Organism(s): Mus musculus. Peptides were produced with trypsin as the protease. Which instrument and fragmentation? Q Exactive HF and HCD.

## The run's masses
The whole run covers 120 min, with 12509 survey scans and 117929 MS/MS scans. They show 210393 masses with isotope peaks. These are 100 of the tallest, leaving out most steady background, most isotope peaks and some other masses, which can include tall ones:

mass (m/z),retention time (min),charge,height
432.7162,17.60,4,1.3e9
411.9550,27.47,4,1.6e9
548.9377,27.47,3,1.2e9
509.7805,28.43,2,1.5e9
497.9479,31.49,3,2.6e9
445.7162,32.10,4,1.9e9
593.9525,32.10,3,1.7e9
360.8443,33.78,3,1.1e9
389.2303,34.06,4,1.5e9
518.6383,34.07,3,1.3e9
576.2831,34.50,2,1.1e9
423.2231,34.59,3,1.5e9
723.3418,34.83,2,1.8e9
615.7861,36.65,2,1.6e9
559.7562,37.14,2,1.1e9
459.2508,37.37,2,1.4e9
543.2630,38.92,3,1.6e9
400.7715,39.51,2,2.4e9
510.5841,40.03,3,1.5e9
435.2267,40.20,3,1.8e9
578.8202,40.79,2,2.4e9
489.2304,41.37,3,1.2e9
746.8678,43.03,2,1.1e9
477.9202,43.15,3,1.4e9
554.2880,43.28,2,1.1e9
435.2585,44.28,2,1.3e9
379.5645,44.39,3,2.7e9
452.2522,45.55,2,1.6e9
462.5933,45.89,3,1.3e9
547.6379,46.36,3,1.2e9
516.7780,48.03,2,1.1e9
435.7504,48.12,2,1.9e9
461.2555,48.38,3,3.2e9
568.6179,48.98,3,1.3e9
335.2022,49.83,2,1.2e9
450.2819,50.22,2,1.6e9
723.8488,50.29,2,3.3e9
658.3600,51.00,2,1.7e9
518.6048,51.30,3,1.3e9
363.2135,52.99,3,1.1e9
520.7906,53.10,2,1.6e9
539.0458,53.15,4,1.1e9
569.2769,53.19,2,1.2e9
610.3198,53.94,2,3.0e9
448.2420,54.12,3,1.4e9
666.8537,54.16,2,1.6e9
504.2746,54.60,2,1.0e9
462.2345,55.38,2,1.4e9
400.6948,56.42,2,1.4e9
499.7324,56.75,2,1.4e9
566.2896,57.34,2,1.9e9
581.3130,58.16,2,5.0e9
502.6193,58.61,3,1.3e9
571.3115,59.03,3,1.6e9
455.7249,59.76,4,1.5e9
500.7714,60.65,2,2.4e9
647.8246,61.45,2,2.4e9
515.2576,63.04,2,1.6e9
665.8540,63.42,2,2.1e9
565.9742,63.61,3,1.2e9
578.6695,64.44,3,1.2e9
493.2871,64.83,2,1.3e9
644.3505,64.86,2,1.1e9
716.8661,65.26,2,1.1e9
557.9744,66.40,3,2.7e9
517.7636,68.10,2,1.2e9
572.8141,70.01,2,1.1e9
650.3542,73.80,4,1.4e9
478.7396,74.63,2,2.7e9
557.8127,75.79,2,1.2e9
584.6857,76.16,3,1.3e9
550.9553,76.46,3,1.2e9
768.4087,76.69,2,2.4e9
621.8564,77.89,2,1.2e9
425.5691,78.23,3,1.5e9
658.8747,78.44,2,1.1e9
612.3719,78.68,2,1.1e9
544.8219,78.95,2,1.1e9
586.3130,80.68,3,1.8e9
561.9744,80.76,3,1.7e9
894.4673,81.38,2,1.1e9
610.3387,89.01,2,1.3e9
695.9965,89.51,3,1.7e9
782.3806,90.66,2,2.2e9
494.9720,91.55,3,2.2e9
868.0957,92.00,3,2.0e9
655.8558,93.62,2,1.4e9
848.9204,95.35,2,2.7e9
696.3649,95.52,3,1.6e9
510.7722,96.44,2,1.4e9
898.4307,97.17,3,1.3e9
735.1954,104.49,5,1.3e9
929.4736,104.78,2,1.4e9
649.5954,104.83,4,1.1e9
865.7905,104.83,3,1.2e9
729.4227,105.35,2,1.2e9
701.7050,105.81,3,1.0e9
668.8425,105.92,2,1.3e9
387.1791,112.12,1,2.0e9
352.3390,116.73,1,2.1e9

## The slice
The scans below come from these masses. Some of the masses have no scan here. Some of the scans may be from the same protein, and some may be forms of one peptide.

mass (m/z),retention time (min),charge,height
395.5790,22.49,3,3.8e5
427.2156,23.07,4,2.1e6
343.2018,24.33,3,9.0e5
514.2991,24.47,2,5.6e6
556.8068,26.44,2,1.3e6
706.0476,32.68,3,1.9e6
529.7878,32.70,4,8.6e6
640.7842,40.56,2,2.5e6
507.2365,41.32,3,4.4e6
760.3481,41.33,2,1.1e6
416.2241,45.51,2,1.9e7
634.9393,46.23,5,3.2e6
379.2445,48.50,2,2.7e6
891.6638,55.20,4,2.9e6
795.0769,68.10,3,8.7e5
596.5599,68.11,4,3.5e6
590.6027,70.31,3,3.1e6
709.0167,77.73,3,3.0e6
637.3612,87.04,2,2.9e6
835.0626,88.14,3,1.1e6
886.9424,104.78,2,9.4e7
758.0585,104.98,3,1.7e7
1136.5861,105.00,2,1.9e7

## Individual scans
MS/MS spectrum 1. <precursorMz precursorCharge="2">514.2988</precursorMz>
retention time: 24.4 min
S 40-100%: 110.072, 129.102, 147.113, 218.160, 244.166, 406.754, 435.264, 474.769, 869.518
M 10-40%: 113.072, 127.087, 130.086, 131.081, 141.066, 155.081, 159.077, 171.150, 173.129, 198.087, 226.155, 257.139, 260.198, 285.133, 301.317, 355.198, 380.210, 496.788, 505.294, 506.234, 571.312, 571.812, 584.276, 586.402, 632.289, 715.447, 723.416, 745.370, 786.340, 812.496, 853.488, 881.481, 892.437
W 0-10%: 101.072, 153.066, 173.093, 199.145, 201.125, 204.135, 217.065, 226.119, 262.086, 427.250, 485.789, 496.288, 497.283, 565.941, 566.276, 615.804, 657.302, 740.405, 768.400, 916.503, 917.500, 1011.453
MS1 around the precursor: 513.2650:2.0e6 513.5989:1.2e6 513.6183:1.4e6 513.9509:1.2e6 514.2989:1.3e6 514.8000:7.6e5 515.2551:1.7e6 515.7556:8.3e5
What it could be:
* GTGPEGRIIK (confidence 99%)
Protein: Dihydrolipoyllysine-residue acetyltransferase component of pyruvate dehydrogenase complex, mitochondrial (Dlat, Q8BMF4)
Annotated peaks: 147.113 is y1; 260.198 is y2; 586.402 is y5; 715.447 is y6; 812.496 is y7; 406.754 is y7 2+; 869.518 is y8; 435.264 is y8 2+; 485.789 is y9 2+; 159.077 is b2; 768.400 is b8; 881.481 is b9; 129.102 is y1-H2O; 130.086 is y1-NH3; 141.066 is b2-H2O; 198.087 is b3-H2O; 131.081 is a2; 740.405 is a8; 853.488 is a9; 505.294 is prec-H2O 2+
Likely co-fragmented peptide: HFISGDEPK (2+), giving 244.166 is y2; 285.133 is b2; 632.289 is y6; 657.302 is b6; 745.370 is y7; 786.340 is b7; 892.437 is y8

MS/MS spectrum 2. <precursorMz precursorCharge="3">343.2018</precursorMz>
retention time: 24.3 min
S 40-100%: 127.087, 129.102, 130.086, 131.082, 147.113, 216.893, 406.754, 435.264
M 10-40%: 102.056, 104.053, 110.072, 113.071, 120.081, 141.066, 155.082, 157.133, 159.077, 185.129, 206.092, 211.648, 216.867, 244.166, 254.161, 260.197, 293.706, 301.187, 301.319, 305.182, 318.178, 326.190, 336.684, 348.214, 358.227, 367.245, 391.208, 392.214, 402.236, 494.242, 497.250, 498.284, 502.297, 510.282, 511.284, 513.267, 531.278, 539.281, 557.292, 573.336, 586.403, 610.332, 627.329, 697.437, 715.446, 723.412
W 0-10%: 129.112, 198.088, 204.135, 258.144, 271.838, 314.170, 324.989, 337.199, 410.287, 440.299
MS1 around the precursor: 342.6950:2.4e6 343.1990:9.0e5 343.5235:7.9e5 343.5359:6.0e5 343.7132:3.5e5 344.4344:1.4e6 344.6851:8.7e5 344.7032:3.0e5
Same neutral mass as scan 1, at another charge and at about the same time. Shared peaks include that scan's b2, y1, y2, y5, y6, y7 2+ and y8 2+.
What it could be:
* GTGPEGRIIK (confidence 99%)
Protein: Dihydrolipoyllysine-residue acetyltransferase component of pyruvate dehydrogenase complex, mitochondrial (Dlat, Q8BMF4)
Annotated peaks: 147.113 is y1; 260.197 is y2; 586.403 is y5; 293.706 is y5 2+; 715.446 is y6; 358.227 is y6 2+; 406.754 is y7 2+; 435.264 is y8 2+; 159.077 is b2; 129.102 is y1-H2O; 130.086 is y1-NH3; 697.437 is y6-H2O; 141.066 is b2-H2O; 198.088 is b3-H2O; 131.082 is a2; 337.199 is prec-H2O 3+; 440.299 is internal-GRII; 102.056 is imm(E); 129.112 is imm(R)

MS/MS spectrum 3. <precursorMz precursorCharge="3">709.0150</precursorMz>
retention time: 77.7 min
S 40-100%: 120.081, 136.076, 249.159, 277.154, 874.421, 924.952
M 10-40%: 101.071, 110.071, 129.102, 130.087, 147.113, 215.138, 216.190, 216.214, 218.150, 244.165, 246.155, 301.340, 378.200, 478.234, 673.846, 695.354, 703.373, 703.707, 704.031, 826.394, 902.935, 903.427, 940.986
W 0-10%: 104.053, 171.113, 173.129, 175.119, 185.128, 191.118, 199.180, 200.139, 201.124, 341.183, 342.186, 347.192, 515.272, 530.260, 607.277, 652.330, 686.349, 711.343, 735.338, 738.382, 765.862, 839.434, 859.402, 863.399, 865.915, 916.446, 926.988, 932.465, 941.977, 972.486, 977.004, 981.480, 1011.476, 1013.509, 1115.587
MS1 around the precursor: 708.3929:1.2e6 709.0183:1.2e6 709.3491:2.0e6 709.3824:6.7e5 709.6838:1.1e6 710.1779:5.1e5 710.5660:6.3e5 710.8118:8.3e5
What it could be:
* YLTPGRGLQEFQQEMEAK (confidence 99%)
Protein: Phosphatidylinositol 3,4,5-trisphosphate-dependent Rac exchanger 2 protein (Prex2, Q3LAC4)
Annotated peaks: 147.113 is y1; 218.150 is y2; 347.192 is y3; 478.234 is y4; 607.277 is y5; 735.338 is y6; 863.399 is y7; 874.421 is y15 2+; 924.952 is y16 2+; 981.480 is y17 2+; 277.154 is b2; 378.200 is b3; 1115.587 is b10; 129.102 is y1-H2O; 130.087 is y1-NH3; 200.139 is y2-H2O; 201.124 is y2-NH3; 865.915 is y15-NH3 2+; 916.446 is y16-NH3 2+; 972.486 is y17-H2O 2+; 249.159 is a2; 171.113 is internal-GL; 215.138 is internal-LT; 101.071 is imm(Q); 104.053 is imm(M); 120.081 is imm(F); 136.076 is imm(Y)

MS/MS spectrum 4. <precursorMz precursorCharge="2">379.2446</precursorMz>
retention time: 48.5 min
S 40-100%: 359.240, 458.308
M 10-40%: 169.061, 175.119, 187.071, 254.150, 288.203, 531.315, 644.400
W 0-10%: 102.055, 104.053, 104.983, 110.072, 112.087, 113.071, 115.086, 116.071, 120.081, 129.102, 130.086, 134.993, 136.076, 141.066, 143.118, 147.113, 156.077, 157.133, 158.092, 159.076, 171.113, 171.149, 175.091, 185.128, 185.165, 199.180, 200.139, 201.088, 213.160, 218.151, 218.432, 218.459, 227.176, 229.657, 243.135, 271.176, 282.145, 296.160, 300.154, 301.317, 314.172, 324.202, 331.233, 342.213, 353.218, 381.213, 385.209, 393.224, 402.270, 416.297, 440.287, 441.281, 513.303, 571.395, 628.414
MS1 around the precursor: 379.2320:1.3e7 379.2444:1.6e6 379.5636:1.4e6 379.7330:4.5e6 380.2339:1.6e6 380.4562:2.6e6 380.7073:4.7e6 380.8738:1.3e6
What it could be:
* ILEALAK (confidence 90%)
Protein: Phosphatidylinositol 3,4,5-trisphosphate-dependent Rac exchanger 2 protein (Prex2, Q3LAC4)
Annotated peaks: 147.113 is y1; 218.151 is y2; 331.233 is y3; 402.270 is y4; 531.315 is y5; 644.400 is y6; 227.176 is b2; 129.102 is y1-H2O; 130.086 is y1-NH3; 200.139 is y2-H2O; 513.303 is y5-H2O; 199.180 is a2; 102.055 is imm(E)
Likely co-fragmented peptide: EGIVALR (2+), giving 175.119 is y1; 187.071 is b2; 288.203 is y2; 300.154 is b3; 359.240 is y3; 458.308 is y4; 571.395 is y5; 628.414 is y6

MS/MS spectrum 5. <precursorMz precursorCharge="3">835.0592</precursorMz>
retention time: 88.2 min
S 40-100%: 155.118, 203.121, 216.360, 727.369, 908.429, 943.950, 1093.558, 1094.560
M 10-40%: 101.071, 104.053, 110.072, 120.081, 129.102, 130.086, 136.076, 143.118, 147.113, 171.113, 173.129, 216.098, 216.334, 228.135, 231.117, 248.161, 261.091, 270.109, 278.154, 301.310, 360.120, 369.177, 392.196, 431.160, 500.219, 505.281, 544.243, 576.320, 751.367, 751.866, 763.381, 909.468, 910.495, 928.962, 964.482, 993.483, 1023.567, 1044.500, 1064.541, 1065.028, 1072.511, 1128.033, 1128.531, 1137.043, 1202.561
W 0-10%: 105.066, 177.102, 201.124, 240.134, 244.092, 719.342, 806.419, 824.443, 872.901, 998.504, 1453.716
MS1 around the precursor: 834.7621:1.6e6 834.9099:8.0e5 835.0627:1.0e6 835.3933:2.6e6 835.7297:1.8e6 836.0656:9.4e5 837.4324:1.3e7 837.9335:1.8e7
What it could be:
* VMEGTVAAQDEFYRSGWALNMK (confidence 99%)
Protein: Tyrosine-protein kinase CSK (Csk, P41241)
Annotated peaks: 147.113 is y1; 278.154 is y2; 392.196 is y3; 505.281 is y4; 576.320 is y5; 751.367 is y12 2+; 872.901 is y14 2+; 908.429 is y15 2+; 943.950 is y16 2+; 993.483 is y17 2+; 1072.511 is y19 2+; 1137.043 is y20 2+; 1202.561 is y21 2+; 231.117 is b2; 129.102 is y1-H2O; 130.086 is y1-NH3; 1128.033 is y20-H2O 2+; 1128.531 is y20-NH3 2+; 500.219 is b5-H2O; 203.121 is a2; 143.118 is internal-VA-CO; 171.113 is internal-VA; 173.129 is internal-TV-CO; 201.124 is internal-TV; 216.098 is internal-QD-CO; 228.135 is internal-LN; 244.092 is internal-QD; 261.091 is internal-ME; 101.071 is imm(Q); 104.053 is imm(M); 120.081 is imm(F); 136.076 is imm(Y); 751.866 is y12 2+ M+1

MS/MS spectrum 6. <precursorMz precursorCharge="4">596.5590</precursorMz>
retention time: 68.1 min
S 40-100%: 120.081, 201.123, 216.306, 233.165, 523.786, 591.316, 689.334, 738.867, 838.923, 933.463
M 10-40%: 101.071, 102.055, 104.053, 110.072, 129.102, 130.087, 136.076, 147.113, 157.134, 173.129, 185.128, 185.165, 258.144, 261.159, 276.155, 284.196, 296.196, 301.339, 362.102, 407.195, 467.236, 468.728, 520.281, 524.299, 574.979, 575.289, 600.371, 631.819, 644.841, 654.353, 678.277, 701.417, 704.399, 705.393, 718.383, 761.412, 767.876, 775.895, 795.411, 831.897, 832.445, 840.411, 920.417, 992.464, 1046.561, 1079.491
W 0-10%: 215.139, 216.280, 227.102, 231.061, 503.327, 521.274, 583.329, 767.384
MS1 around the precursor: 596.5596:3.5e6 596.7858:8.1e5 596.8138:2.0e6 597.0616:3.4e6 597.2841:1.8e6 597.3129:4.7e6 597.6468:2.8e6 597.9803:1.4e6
What it could be:
* LAVLHRNNQFNQDELALMEK (confidence 99%)
Protein: Tumor necrosis factor alpha-induced protein 8 (Tnfaip8, Q921Z5)
Annotated peaks: 147.113 is y1; 276.155 is y2; 407.195 is y3; 520.281 is y4; 591.316 is y5; 704.399 is y6; 185.128 is b2; 284.196 is b3; 654.353 is b11 2+; 718.383 is b12 2+; 775.895 is b13 2+; 840.411 is b14 2+; 129.102 is y1-H2O; 130.087 is y1-NH3; 258.144 is y2-H2O; 767.384 is b13-NH3 2+; 831.897 is b14-NH3 2+; 157.134 is a2; 101.071 is imm(Q); 102.055 is imm(E); 104.053 is imm(M); 110.072 is imm(H); 120.081 is imm(F)

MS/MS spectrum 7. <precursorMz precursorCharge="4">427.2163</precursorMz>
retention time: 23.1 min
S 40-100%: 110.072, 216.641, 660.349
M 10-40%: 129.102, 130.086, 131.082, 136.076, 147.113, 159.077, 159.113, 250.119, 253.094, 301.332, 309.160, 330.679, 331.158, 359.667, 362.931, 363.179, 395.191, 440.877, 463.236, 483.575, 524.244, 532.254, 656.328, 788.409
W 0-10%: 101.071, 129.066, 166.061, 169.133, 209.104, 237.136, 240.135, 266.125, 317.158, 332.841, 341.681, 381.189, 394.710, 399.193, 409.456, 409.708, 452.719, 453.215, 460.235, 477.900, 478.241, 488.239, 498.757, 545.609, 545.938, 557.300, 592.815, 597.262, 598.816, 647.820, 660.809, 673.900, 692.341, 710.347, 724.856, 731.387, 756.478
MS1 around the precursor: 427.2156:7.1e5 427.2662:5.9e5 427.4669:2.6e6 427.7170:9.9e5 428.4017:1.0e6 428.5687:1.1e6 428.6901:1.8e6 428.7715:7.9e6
What it could be:
* ASVHDSLAHGAPMREK (confidence 99%)
Protein: Spermatogenesis-associated protein 2 (Spata2, Q8K004)
Annotated peaks: 147.113 is y1; 660.349 is y5; 330.679 is y5 2+; 731.387 is y6; 788.409 is y7; 394.710 is y7 2+; 463.236 is y8 2+; 309.160 is y8 3+; 498.757 is y9 2+; 332.841 is y9 3+; 598.816 is y11 2+; 656.328 is y12 2+; 724.856 is y13 2+; 483.575 is y13 3+; 362.931 is y13 4+; 545.609 is y15 3+; 409.456 is y15 4+; 159.077 is b2; 597.262 is b6; 710.347 is b7; 488.239 is b10 2+; 129.102 is y1-H2O; 130.086 is y1-NH3; 647.820 is y12-NH3 2+; 240.135 is b3-H2O; 692.341 is b7-H2O; 131.082 is a2; 101.071 is internal-GA-CO; 129.066 is internal-GA; 209.104 is internal-AH; 237.136 is internal-VH; 253.094 is internal-HD; 266.125 is internal-AHG; 363.179 is internal-HGAP; 110.072 is imm(H); 409.708 is y15 4+ M+1; 545.938 is y15 3+ M+1

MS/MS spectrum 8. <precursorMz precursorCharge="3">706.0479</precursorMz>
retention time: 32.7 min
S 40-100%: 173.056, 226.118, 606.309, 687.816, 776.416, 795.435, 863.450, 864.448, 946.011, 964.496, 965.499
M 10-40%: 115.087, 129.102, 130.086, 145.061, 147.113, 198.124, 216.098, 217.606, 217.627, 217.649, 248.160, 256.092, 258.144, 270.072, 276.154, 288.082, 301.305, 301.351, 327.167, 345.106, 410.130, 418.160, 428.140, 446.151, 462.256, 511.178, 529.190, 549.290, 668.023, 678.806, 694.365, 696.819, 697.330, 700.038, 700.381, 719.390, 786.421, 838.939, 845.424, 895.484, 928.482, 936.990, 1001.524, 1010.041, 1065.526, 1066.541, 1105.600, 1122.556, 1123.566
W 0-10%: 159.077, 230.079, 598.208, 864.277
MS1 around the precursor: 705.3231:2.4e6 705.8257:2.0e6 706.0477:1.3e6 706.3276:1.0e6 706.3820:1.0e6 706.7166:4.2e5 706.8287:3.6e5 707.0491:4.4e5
What it could be:
* PQTLSPSHRAIAAPQAGANTK (confidence 90%)
Protein: Zinc finger C2HC domain-containing protein 1A (Zc2hc1a, Q8BJH1)
Annotated peaks: 147.113 is y1; 248.160 is y2; 786.421 is y8; 928.482 is y10; 795.435 is y16 2+; 838.939 is y17 2+; 895.484 is y18 2+; 946.011 is y19 2+; 1010.041 is y20 2+; 226.118 is b2; 327.167 is b3; 129.102 is y1-H2O; 130.086 is y1-NH3; 1001.524 is y20-NH3 2+; 198.124 is a2; 700.038 is prec-H2O 3+; 700.381 is prec-NH3 3+; 549.290 is internal-PSHRA

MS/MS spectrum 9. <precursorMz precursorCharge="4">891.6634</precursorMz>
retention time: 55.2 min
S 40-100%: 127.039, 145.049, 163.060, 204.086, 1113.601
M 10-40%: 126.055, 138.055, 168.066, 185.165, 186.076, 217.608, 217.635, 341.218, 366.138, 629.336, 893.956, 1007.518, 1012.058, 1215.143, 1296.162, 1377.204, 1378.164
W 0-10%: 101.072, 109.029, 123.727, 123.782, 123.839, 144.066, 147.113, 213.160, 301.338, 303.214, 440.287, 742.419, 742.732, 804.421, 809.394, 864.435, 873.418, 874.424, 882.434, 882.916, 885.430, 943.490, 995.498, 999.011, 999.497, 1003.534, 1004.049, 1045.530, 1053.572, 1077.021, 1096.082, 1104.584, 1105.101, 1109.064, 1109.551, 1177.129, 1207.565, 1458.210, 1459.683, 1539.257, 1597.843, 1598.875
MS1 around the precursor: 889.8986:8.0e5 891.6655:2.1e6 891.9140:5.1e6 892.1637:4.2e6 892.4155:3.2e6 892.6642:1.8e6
What it could be: unidentified

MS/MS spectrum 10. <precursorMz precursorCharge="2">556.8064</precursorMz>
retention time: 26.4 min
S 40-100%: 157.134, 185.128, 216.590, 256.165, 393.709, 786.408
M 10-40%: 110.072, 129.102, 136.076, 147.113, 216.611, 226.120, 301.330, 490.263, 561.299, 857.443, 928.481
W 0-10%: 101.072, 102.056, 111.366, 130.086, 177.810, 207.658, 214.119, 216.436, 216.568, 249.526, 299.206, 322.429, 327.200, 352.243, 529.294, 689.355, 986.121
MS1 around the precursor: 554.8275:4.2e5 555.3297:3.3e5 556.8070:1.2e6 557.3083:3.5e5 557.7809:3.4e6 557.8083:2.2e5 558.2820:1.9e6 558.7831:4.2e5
Relative to scan 8, this peptide measures about 1003.52 Da lighter. Recurring here: scan 8's y1, y8 and y10.
What it could be:
* AIAAPQAGANTK (confidence 99%)
Protein: Zinc finger C2HC domain-containing protein 1A (Zc2hc1a, Q8BJH1)
Annotated peaks: 147.113 is y1; 490.263 is y5; 561.299 is y6; 689.355 is y7; 786.408 is y8; 393.709 is y8 2+; 857.443 is y9; 928.481 is y10; 185.128 is b2; 256.165 is b3; 327.200 is b4; 129.102 is y1-H2O; 130.086 is y1-NH3; 157.134 is a2; 299.206 is a4; 226.120 is internal-PQ; 101.072 is imm(Q)

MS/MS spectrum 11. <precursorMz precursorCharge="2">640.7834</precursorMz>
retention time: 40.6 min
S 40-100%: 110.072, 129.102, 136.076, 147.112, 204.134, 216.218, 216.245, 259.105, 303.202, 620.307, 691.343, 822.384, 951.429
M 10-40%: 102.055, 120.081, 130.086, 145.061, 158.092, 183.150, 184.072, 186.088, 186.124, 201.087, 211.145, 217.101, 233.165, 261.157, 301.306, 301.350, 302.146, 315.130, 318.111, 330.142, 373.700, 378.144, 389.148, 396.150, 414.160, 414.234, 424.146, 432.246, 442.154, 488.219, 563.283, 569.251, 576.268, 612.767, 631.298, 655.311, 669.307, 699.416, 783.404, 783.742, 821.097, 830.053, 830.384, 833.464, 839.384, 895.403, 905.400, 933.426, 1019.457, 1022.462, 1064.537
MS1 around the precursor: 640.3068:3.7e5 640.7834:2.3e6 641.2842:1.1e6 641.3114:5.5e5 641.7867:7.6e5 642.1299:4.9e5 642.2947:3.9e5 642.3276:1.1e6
What it could be:
* GSNAEMAGMEVGK (confidence 99%)
Protein: Phosphatidylinositol 3,4,5-trisphosphate-dependent Rac exchanger 2 protein (Prex2, Q3LAC4)
Annotated peaks: 147.112 is y1; 204.134 is y2; 303.202 is y3; 432.246 is y4; 563.283 is y5; 620.307 is y6; 691.343 is y7; 822.384 is y8; 951.429 is y9; 1022.462 is y10; 145.061 is b2; 259.105 is b3; 330.142 is b4; 129.102 is y1-H2O; 130.086 is y1-NH3; 186.124 is y2-H2O; 414.234 is y4-H2O; 302.146 is y6-NH3 2+; 933.426 is y9-H2O; 442.154 is b5-NH3; 158.092 is internal-NA-CO; 186.088 is internal-NA; 201.087 is internal-AE; 315.130 is internal-NAE; 318.111 is internal-GME; 389.148 is internal-EMAG; 102.055 is imm(E)

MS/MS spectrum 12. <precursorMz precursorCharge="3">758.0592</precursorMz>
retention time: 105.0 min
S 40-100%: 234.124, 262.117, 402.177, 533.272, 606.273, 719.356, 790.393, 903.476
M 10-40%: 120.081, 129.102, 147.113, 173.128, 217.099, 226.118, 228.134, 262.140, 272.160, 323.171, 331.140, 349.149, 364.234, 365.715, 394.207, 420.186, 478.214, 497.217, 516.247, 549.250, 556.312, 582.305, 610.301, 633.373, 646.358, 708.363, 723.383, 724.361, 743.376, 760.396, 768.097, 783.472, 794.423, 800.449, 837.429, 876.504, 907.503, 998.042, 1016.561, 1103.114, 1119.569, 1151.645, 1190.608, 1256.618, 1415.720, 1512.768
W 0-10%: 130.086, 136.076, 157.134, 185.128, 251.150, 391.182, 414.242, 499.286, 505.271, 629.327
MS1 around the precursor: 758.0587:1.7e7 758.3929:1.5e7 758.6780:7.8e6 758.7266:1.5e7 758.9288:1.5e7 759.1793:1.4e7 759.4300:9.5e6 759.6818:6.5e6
What it could be:
* NFSAIINPPQACILAIGASEDK (confidence 99%)
Protein: Dihydrolipoyllysine-residue acetyltransferase component of pyruvate dehydrogenase complex, mitochondrial (Dlat, Q8BMF4)
Annotated peaks: 147.113 is y1; 262.140 is y2; 391.182 is y3; 478.214 is y4; 549.250 is y5; 606.273 is y6; 719.356 is y7; 790.393 is y8; 903.476 is y9; 1016.561 is y10; 1119.569 is y11; 1190.608 is y12; 1415.720 is y14; 708.363 is y14 2+; 1512.768 is y15; 262.117 is b2; 349.149 is b3; 420.186 is b4; 533.272 is b5; 646.358 is b6; 760.396 is b7; 1256.618 is b12; 129.102 is y1-H2O; 130.086 is y1-NH3; 331.140 is b3-H2O; 402.177 is b4-H2O; 516.247 is b5-NH3; 629.327 is b6-NH3; 743.376 is b7-NH3; 234.124 is a2; 157.134 is internal-AI-CO; 185.128 is internal-AI; 217.099 is internal-CI; 226.118 is internal-PQ; 228.134 is internal-IN; 272.160 is internal-SAI; 323.171 is internal-PPQ; 394.207 is internal-PPQA; 497.217 is internal-PPQAC; 610.301 is internal-PPQACI; 120.081 is imm(F)
Likely co-fragmented peptide: LHLPTAPPPLNEGESLVSRILQLGPPGTK (4+), giving 251.150 is b2; 364.234 is b3; 499.286 is y5; 556.312 is y6; 633.373 is b6

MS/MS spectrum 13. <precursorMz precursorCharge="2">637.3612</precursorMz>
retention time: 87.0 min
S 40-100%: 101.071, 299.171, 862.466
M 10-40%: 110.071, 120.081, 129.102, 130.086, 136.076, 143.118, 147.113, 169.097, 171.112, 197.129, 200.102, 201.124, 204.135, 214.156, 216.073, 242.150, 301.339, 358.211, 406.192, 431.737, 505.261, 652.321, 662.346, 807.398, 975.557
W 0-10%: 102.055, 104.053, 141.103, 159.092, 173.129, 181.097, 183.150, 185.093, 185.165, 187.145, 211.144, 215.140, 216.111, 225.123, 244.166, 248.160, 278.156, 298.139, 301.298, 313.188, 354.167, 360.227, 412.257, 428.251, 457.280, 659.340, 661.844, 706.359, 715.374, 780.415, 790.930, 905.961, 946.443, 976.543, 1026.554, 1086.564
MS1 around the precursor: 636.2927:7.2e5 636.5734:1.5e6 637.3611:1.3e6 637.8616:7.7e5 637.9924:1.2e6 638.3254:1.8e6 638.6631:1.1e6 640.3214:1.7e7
What it could be:
* VAQLPLFVSDGK (confidence 99%)
Protein: Neuronal pentraxin-2 (Nptx2, O70340)
Annotated peaks: 147.113 is y1; 204.135 is y2; 406.192 is y4; 505.261 is y5; 862.466 is y8; 431.737 is y8 2+; 975.557 is y9; 171.112 is b2; 299.171 is b3; 412.257 is b4; 129.102 is y1-H2O; 130.086 is y1-NH3; 143.118 is a2; 183.150 is internal-LP-CO; 200.102 is internal-AQ; 211.144 is internal-LP; 214.156 is internal-QL-CO; 242.150 is internal-QL; 313.188 is internal-AQL; 358.211 is internal-PLF; 360.227 is internal-LFV; 457.280 is internal-PLFV; 659.340 is internal-PLFVSD; 101.071 is imm(Q); 120.081 is imm(F)

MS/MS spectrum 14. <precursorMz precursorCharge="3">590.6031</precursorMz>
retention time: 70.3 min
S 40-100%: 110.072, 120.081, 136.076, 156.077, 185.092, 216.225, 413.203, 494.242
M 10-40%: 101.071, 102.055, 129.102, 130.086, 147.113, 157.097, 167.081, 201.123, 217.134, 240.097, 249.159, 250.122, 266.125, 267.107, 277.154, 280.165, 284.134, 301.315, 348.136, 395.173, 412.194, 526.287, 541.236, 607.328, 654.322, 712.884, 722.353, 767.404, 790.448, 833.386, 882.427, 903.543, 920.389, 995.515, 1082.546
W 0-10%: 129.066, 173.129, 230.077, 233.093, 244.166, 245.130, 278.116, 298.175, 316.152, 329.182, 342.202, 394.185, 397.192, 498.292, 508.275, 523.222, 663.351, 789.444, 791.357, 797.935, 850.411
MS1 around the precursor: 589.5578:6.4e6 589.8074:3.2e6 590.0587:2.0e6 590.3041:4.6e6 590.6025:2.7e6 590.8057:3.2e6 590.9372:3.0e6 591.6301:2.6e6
What it could be:
* YNFHGTAEQDLPFCK (confidence 99%)
Protein: Tyrosine-protein kinase CSK (Csk, P41241)
Annotated peaks: 147.113 is y1; 250.122 is y2; 397.192 is y3; 494.242 is y4; 607.328 is y5; 722.353 is y6; 850.411 is y7; 278.116 is b2; 920.389 is b8; 129.102 is y1-H2O; 130.086 is y1-NH3; 233.093 is y2-NH3; 833.386 is y7-NH3; 348.136 is internal-PFC; 101.071 is imm(Q); 102.055 is imm(E); 110.072 is imm(H); 120.081 is imm(F); 136.076 is imm(Y)

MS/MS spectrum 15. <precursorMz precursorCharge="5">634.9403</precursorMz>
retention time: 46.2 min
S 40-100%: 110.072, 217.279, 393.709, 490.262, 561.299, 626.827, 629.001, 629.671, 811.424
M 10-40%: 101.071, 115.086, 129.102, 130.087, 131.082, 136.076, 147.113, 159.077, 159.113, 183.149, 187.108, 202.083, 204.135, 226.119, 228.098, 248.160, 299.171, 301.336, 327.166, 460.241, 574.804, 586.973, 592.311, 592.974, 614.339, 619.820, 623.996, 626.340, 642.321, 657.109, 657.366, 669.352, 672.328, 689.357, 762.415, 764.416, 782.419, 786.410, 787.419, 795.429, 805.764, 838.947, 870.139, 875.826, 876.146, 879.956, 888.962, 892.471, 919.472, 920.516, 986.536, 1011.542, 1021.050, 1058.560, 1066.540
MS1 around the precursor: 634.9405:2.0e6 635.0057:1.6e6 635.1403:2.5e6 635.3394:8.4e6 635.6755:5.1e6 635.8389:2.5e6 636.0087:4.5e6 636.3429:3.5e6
Relative to scan 8, the neutral mass is about 1054.54 Da heavier. Shared peaks include that scan's y1, y2, y8, y16 2+ and y17 2+.
What it could be:
* ASSVNSPLGNKPQTLSPSHRAIAAPQAGANTK (confidence 90%)
Protein: Zinc finger C2HC domain-containing protein 1A (Zc2hc1a, Q8BJH1)
Annotated peaks: 147.113 is y1; 248.160 is y2; 490.262 is y5; 561.299 is y6; 689.357 is y7; 786.410 is y8; 393.709 is y8 2+; 795.429 is y16 2+; 838.947 is y17 2+; 1058.560 is y21 2+; 805.764 is y24 3+; 159.077 is b2; 129.102 is y1-H2O; 130.087 is y1-NH3; 672.328 is y7-NH3; 626.340 is y13-NH3 2+; 228.098 is b3-H2O; 327.166 is b4-H2O; 131.082 is a2; 101.071 is imm(Q); 110.072 is imm(H)

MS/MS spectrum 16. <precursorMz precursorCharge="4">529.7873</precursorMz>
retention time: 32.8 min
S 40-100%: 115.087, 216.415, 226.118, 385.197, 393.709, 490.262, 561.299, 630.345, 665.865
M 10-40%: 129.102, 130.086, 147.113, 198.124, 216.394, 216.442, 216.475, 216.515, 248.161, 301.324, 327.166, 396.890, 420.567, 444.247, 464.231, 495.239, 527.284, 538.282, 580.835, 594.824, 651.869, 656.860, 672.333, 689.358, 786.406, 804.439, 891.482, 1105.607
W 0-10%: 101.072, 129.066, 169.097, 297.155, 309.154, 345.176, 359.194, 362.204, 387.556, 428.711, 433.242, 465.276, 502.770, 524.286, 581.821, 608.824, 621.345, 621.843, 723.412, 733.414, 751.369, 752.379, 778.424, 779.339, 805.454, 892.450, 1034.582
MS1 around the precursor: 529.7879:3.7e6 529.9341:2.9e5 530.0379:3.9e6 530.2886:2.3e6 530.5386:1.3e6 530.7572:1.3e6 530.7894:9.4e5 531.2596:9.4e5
Same neutral mass as scan 8, in a different charge state and at about the same time. The peaks in common include scan 8's b2, b3, y1, y2 and y8.
What it could be:
* PQTLSPSHRAIAAPQAGANTK (confidence 99%)
Protein: Zinc finger C2HC domain-containing protein 1A (Zc2hc1a, Q8BJH1)
Annotated peaks: 147.113 is y1; 248.161 is y2; 362.204 is y3; 433.242 is y4; 490.262 is y5; 561.299 is y6; 689.358 is y7; 786.406 is y8; 393.709 is y8 2+; 226.118 is b2; 327.166 is b3; 527.284 is b5; 502.770 is b9 2+; 538.282 is b10 2+; 359.194 is b10 3+; 594.824 is b11 2+; 396.890 is b11 3+; 630.345 is b12 2+; 420.567 is b12 3+; 665.865 is b13 2+; 444.247 is b13 3+; 778.424 is b15 2+; 129.102 is y1-H2O; 130.086 is y1-NH3; 672.333 is y7-NH3; 385.197 is y8-NH3 2+; 309.154 is b3-H2O; 621.345 is b12-H2O 2+; 656.860 is b13-H2O 2+; 198.124 is a2; 129.066 is internal-AG; 169.097 is internal-AP; 297.155 is internal-APQ; 101.072 is imm(Q); 621.843 is b12-H2O 2+ M+1

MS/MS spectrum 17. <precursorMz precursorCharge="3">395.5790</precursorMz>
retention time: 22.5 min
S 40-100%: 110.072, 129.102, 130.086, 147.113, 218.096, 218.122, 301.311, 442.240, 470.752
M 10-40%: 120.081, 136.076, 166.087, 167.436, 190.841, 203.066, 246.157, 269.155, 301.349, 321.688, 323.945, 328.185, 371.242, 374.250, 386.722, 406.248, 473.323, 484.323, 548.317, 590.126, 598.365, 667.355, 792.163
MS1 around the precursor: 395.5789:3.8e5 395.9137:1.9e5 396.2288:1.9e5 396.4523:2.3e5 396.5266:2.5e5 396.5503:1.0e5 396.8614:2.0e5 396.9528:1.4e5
What it could be:
* RLTINNVARK (confidence 99%)
Protein: Leucine-rich repeat-containing protein 49 (Lrrc49, Q91YK0)
Annotated peaks: 147.113 is y1; 374.250 is y3; 473.323 is y4; 371.242 is b3; 484.323 is b4; 598.365 is b5; 129.102 is y1-H2O; 130.086 is y1-NH3

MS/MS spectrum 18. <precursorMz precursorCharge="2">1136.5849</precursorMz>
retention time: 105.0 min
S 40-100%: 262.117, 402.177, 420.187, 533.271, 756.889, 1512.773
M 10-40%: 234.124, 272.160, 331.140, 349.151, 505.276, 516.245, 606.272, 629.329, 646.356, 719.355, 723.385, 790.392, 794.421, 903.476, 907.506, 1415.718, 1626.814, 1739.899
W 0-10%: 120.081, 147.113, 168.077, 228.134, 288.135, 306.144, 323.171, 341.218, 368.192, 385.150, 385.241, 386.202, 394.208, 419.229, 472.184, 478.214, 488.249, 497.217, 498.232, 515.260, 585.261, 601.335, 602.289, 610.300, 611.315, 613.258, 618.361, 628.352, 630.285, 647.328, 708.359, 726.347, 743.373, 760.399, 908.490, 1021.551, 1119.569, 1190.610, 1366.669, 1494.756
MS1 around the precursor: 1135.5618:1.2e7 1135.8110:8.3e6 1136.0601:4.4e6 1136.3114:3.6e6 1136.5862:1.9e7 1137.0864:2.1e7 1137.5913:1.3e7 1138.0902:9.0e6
The same neutral mass as scan 12, at another charge and at about the same time. The peaks in common include that scan's y7, y8, y9, y11, y12, y14, y14 2+ and y15.
What it could be:
* NFSAIINPPQACILAIGASEDK (confidence 99%)
Protein: Dihydrolipoyllysine-residue acetyltransferase component of pyruvate dehydrogenase complex, mitochondrial (Dlat, Q8BMF4)
Annotated peaks: 147.113 is y1; 478.214 is y4; 606.272 is y6; 719.355 is y7; 790.392 is y8; 903.476 is y9; 1119.569 is y11; 1190.610 is y12; 1415.718 is y14; 708.359 is y14 2+; 1512.773 is y15; 756.889 is y15 2+; 1626.814 is y16; 1739.899 is y17; 262.117 is b2; 349.151 is b3; 420.187 is b4; 533.271 is b5; 646.356 is b6; 760.399 is b7; 1494.756 is y15-H2O; 331.140 is b3-H2O; 402.177 is b4-H2O; 515.260 is b5-H2O; 516.245 is b5-NH3; 629.329 is b6-NH3; 743.373 is b7-NH3; 234.124 is a2; 505.276 is a5; 618.361 is a6; 228.134 is internal-IN; 272.160 is internal-SAI; 288.135 is internal-ACI; 306.144 is internal-FSA; 323.171 is internal-PPQ; 341.218 is internal-IIN; 385.241 is internal-SAII; 394.208 is internal-PPQA; 419.229 is internal-FSAI; 497.217 is internal-PPQAC; 610.300 is internal-PPQACI; 120.081 is imm(F)

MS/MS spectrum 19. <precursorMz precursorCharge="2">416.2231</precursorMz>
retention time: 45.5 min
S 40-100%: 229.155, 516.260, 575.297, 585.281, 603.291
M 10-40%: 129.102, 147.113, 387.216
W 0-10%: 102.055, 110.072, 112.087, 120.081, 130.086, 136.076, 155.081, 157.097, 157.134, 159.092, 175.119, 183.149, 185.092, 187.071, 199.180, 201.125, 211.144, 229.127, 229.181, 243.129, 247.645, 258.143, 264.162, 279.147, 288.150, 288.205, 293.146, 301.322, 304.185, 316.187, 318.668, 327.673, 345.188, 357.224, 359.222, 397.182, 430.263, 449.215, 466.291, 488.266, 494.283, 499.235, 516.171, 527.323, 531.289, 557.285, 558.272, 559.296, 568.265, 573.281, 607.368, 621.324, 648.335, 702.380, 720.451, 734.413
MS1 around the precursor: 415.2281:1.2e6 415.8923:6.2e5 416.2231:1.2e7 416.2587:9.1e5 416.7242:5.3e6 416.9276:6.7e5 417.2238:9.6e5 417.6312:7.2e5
What it could be:
* RMVESPL (confidence 95%)
Protein: Urea transporter 1 (Slc14a1, Q8VHL0)
Annotated peaks: 229.155 is y2; 316.187 is y3; 288.150 is b2; 387.216 is b3; 516.260 is b4; 603.291 is b5; 211.144 is y2-H2O; 499.235 is b4-NH3; 585.281 is b5-H2O; 293.146 is b5-H2O 2+; 359.222 is a3; 488.266 is a4; 575.297 is a5; 157.097 is internal-SP-CO; 185.092 is internal-SP; 102.055 is imm(E); 112.087 is imm(R-NH3)

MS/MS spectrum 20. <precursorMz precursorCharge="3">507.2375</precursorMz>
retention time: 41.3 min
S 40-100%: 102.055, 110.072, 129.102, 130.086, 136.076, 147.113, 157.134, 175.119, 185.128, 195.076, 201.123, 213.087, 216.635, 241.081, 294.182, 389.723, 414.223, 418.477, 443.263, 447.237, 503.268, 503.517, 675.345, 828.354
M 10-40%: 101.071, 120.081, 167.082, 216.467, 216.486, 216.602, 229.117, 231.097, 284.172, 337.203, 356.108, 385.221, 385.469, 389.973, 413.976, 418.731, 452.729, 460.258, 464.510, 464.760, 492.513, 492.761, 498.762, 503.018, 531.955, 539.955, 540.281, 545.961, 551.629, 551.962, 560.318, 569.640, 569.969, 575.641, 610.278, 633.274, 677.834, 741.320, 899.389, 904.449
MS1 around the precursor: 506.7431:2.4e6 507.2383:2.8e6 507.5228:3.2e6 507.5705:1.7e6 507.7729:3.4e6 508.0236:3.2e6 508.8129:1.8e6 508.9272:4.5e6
What it could be:
* EEDLETQDIYHK (confidence 99%)
Protein: Phosphatidylinositol 3,4,5-trisphosphate-dependent Rac exchanger 2 protein (Prex2, Q3LAC4)
Annotated peaks: 147.113 is y1; 284.172 is y2; 447.237 is y3; 560.318 is y4; 675.345 is y5; 904.449 is y7; 452.729 is y7 2+; 129.102 is y1-H2O; 130.086 is y1-NH3; 241.081 is b2-H2O; 356.108 is b3-H2O; 102.055 is a1; 231.097 is a2; 101.071 is imm(Q); 110.072 is imm(H); 136.076 is imm(Y)

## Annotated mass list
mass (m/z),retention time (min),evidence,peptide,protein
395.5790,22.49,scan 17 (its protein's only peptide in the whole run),RLTINNVARK,Lrrc49 (rests on one peptide)
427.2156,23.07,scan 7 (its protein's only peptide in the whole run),ASVHDSLAHGAPMREK,Spata2 (rests on one peptide)
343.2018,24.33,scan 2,GTGPEGRIIK,Dlat
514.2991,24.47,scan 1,GTGPEGRIIK,Dlat
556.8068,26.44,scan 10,AIAAPQAGANTK,Zc2hc1a
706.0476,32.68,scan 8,PQTLSPSHRAIAAPQAGANTK,Zc2hc1a
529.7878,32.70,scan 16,PQTLSPSHRAIAAPQAGANTK,Zc2hc1a
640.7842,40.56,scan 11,GSNAEMAGMEVGK,Prex2
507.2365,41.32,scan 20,EEDLETQDIYHK,Prex2
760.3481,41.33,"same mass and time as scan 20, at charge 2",EEDLETQDIYHK,Prex2
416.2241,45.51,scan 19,RMVESPL,Slc14a1
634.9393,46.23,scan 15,ASSVNSPLGNKPQTLSPSHRAIAAPQAGANTK,Zc2hc1a
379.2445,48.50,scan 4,ILEALAK,Prex2
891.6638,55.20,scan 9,unknown,-
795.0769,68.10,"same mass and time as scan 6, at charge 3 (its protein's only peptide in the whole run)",LAVLHRNNQFNQDELALMEK,Tnfaip8 (rests on one peptide)
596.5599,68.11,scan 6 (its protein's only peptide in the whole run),LAVLHRNNQFNQDELALMEK,Tnfaip8 (rests on one peptide)
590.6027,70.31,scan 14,YNFHGTAEQDLPFCK,Csk
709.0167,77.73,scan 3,YLTPGRGLQEFQQEMEAK,Prex2
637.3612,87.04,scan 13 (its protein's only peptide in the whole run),VAQLPLFVSDGK,Nptx2 (rests on one peptide)
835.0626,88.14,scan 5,VMEGTVAAQDEFYRSGWALNMK,Csk
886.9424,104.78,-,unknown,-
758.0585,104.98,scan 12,NFSAIINPPQACILAIGASEDK,Dlat
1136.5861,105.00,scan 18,NFSAIINPPQACILAIGASEDK,Dlat

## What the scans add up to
- Scans 1, 2, 12 and 18: 2 peptides of Dihydrolipoyllysine-residue acetyltransferase component of pyruvate dehydrogenase complex, mitochondrial (Dlat, Q8BMF4). These scans cover residues 372-381 and 570-591 of its 642 residues.
- Scans 3, 4, 11 and 20: 4 peptides of Phosphatidylinositol 3,4,5-trisphosphate-dependent Rac exchanger 2 protein (Prex2, Q3LAC4). These scans cover residues 614-626, 844-850, 1009-1020 and 1182-1199 of its 1598 residues.
- Scans 5 and 14: 2 peptides of Tyrosine-protein kinase CSK (Csk, P41241). These scans cover residues 18-32 and 172-193 of its 450 residues.
- Scans 8, 10, 15 and 16: 3 peptides of Zinc finger C2HC domain-containing protein 1A (Zc2hc1a, Q8BJH1). These scans cover residues 207-238 of its 324 residues.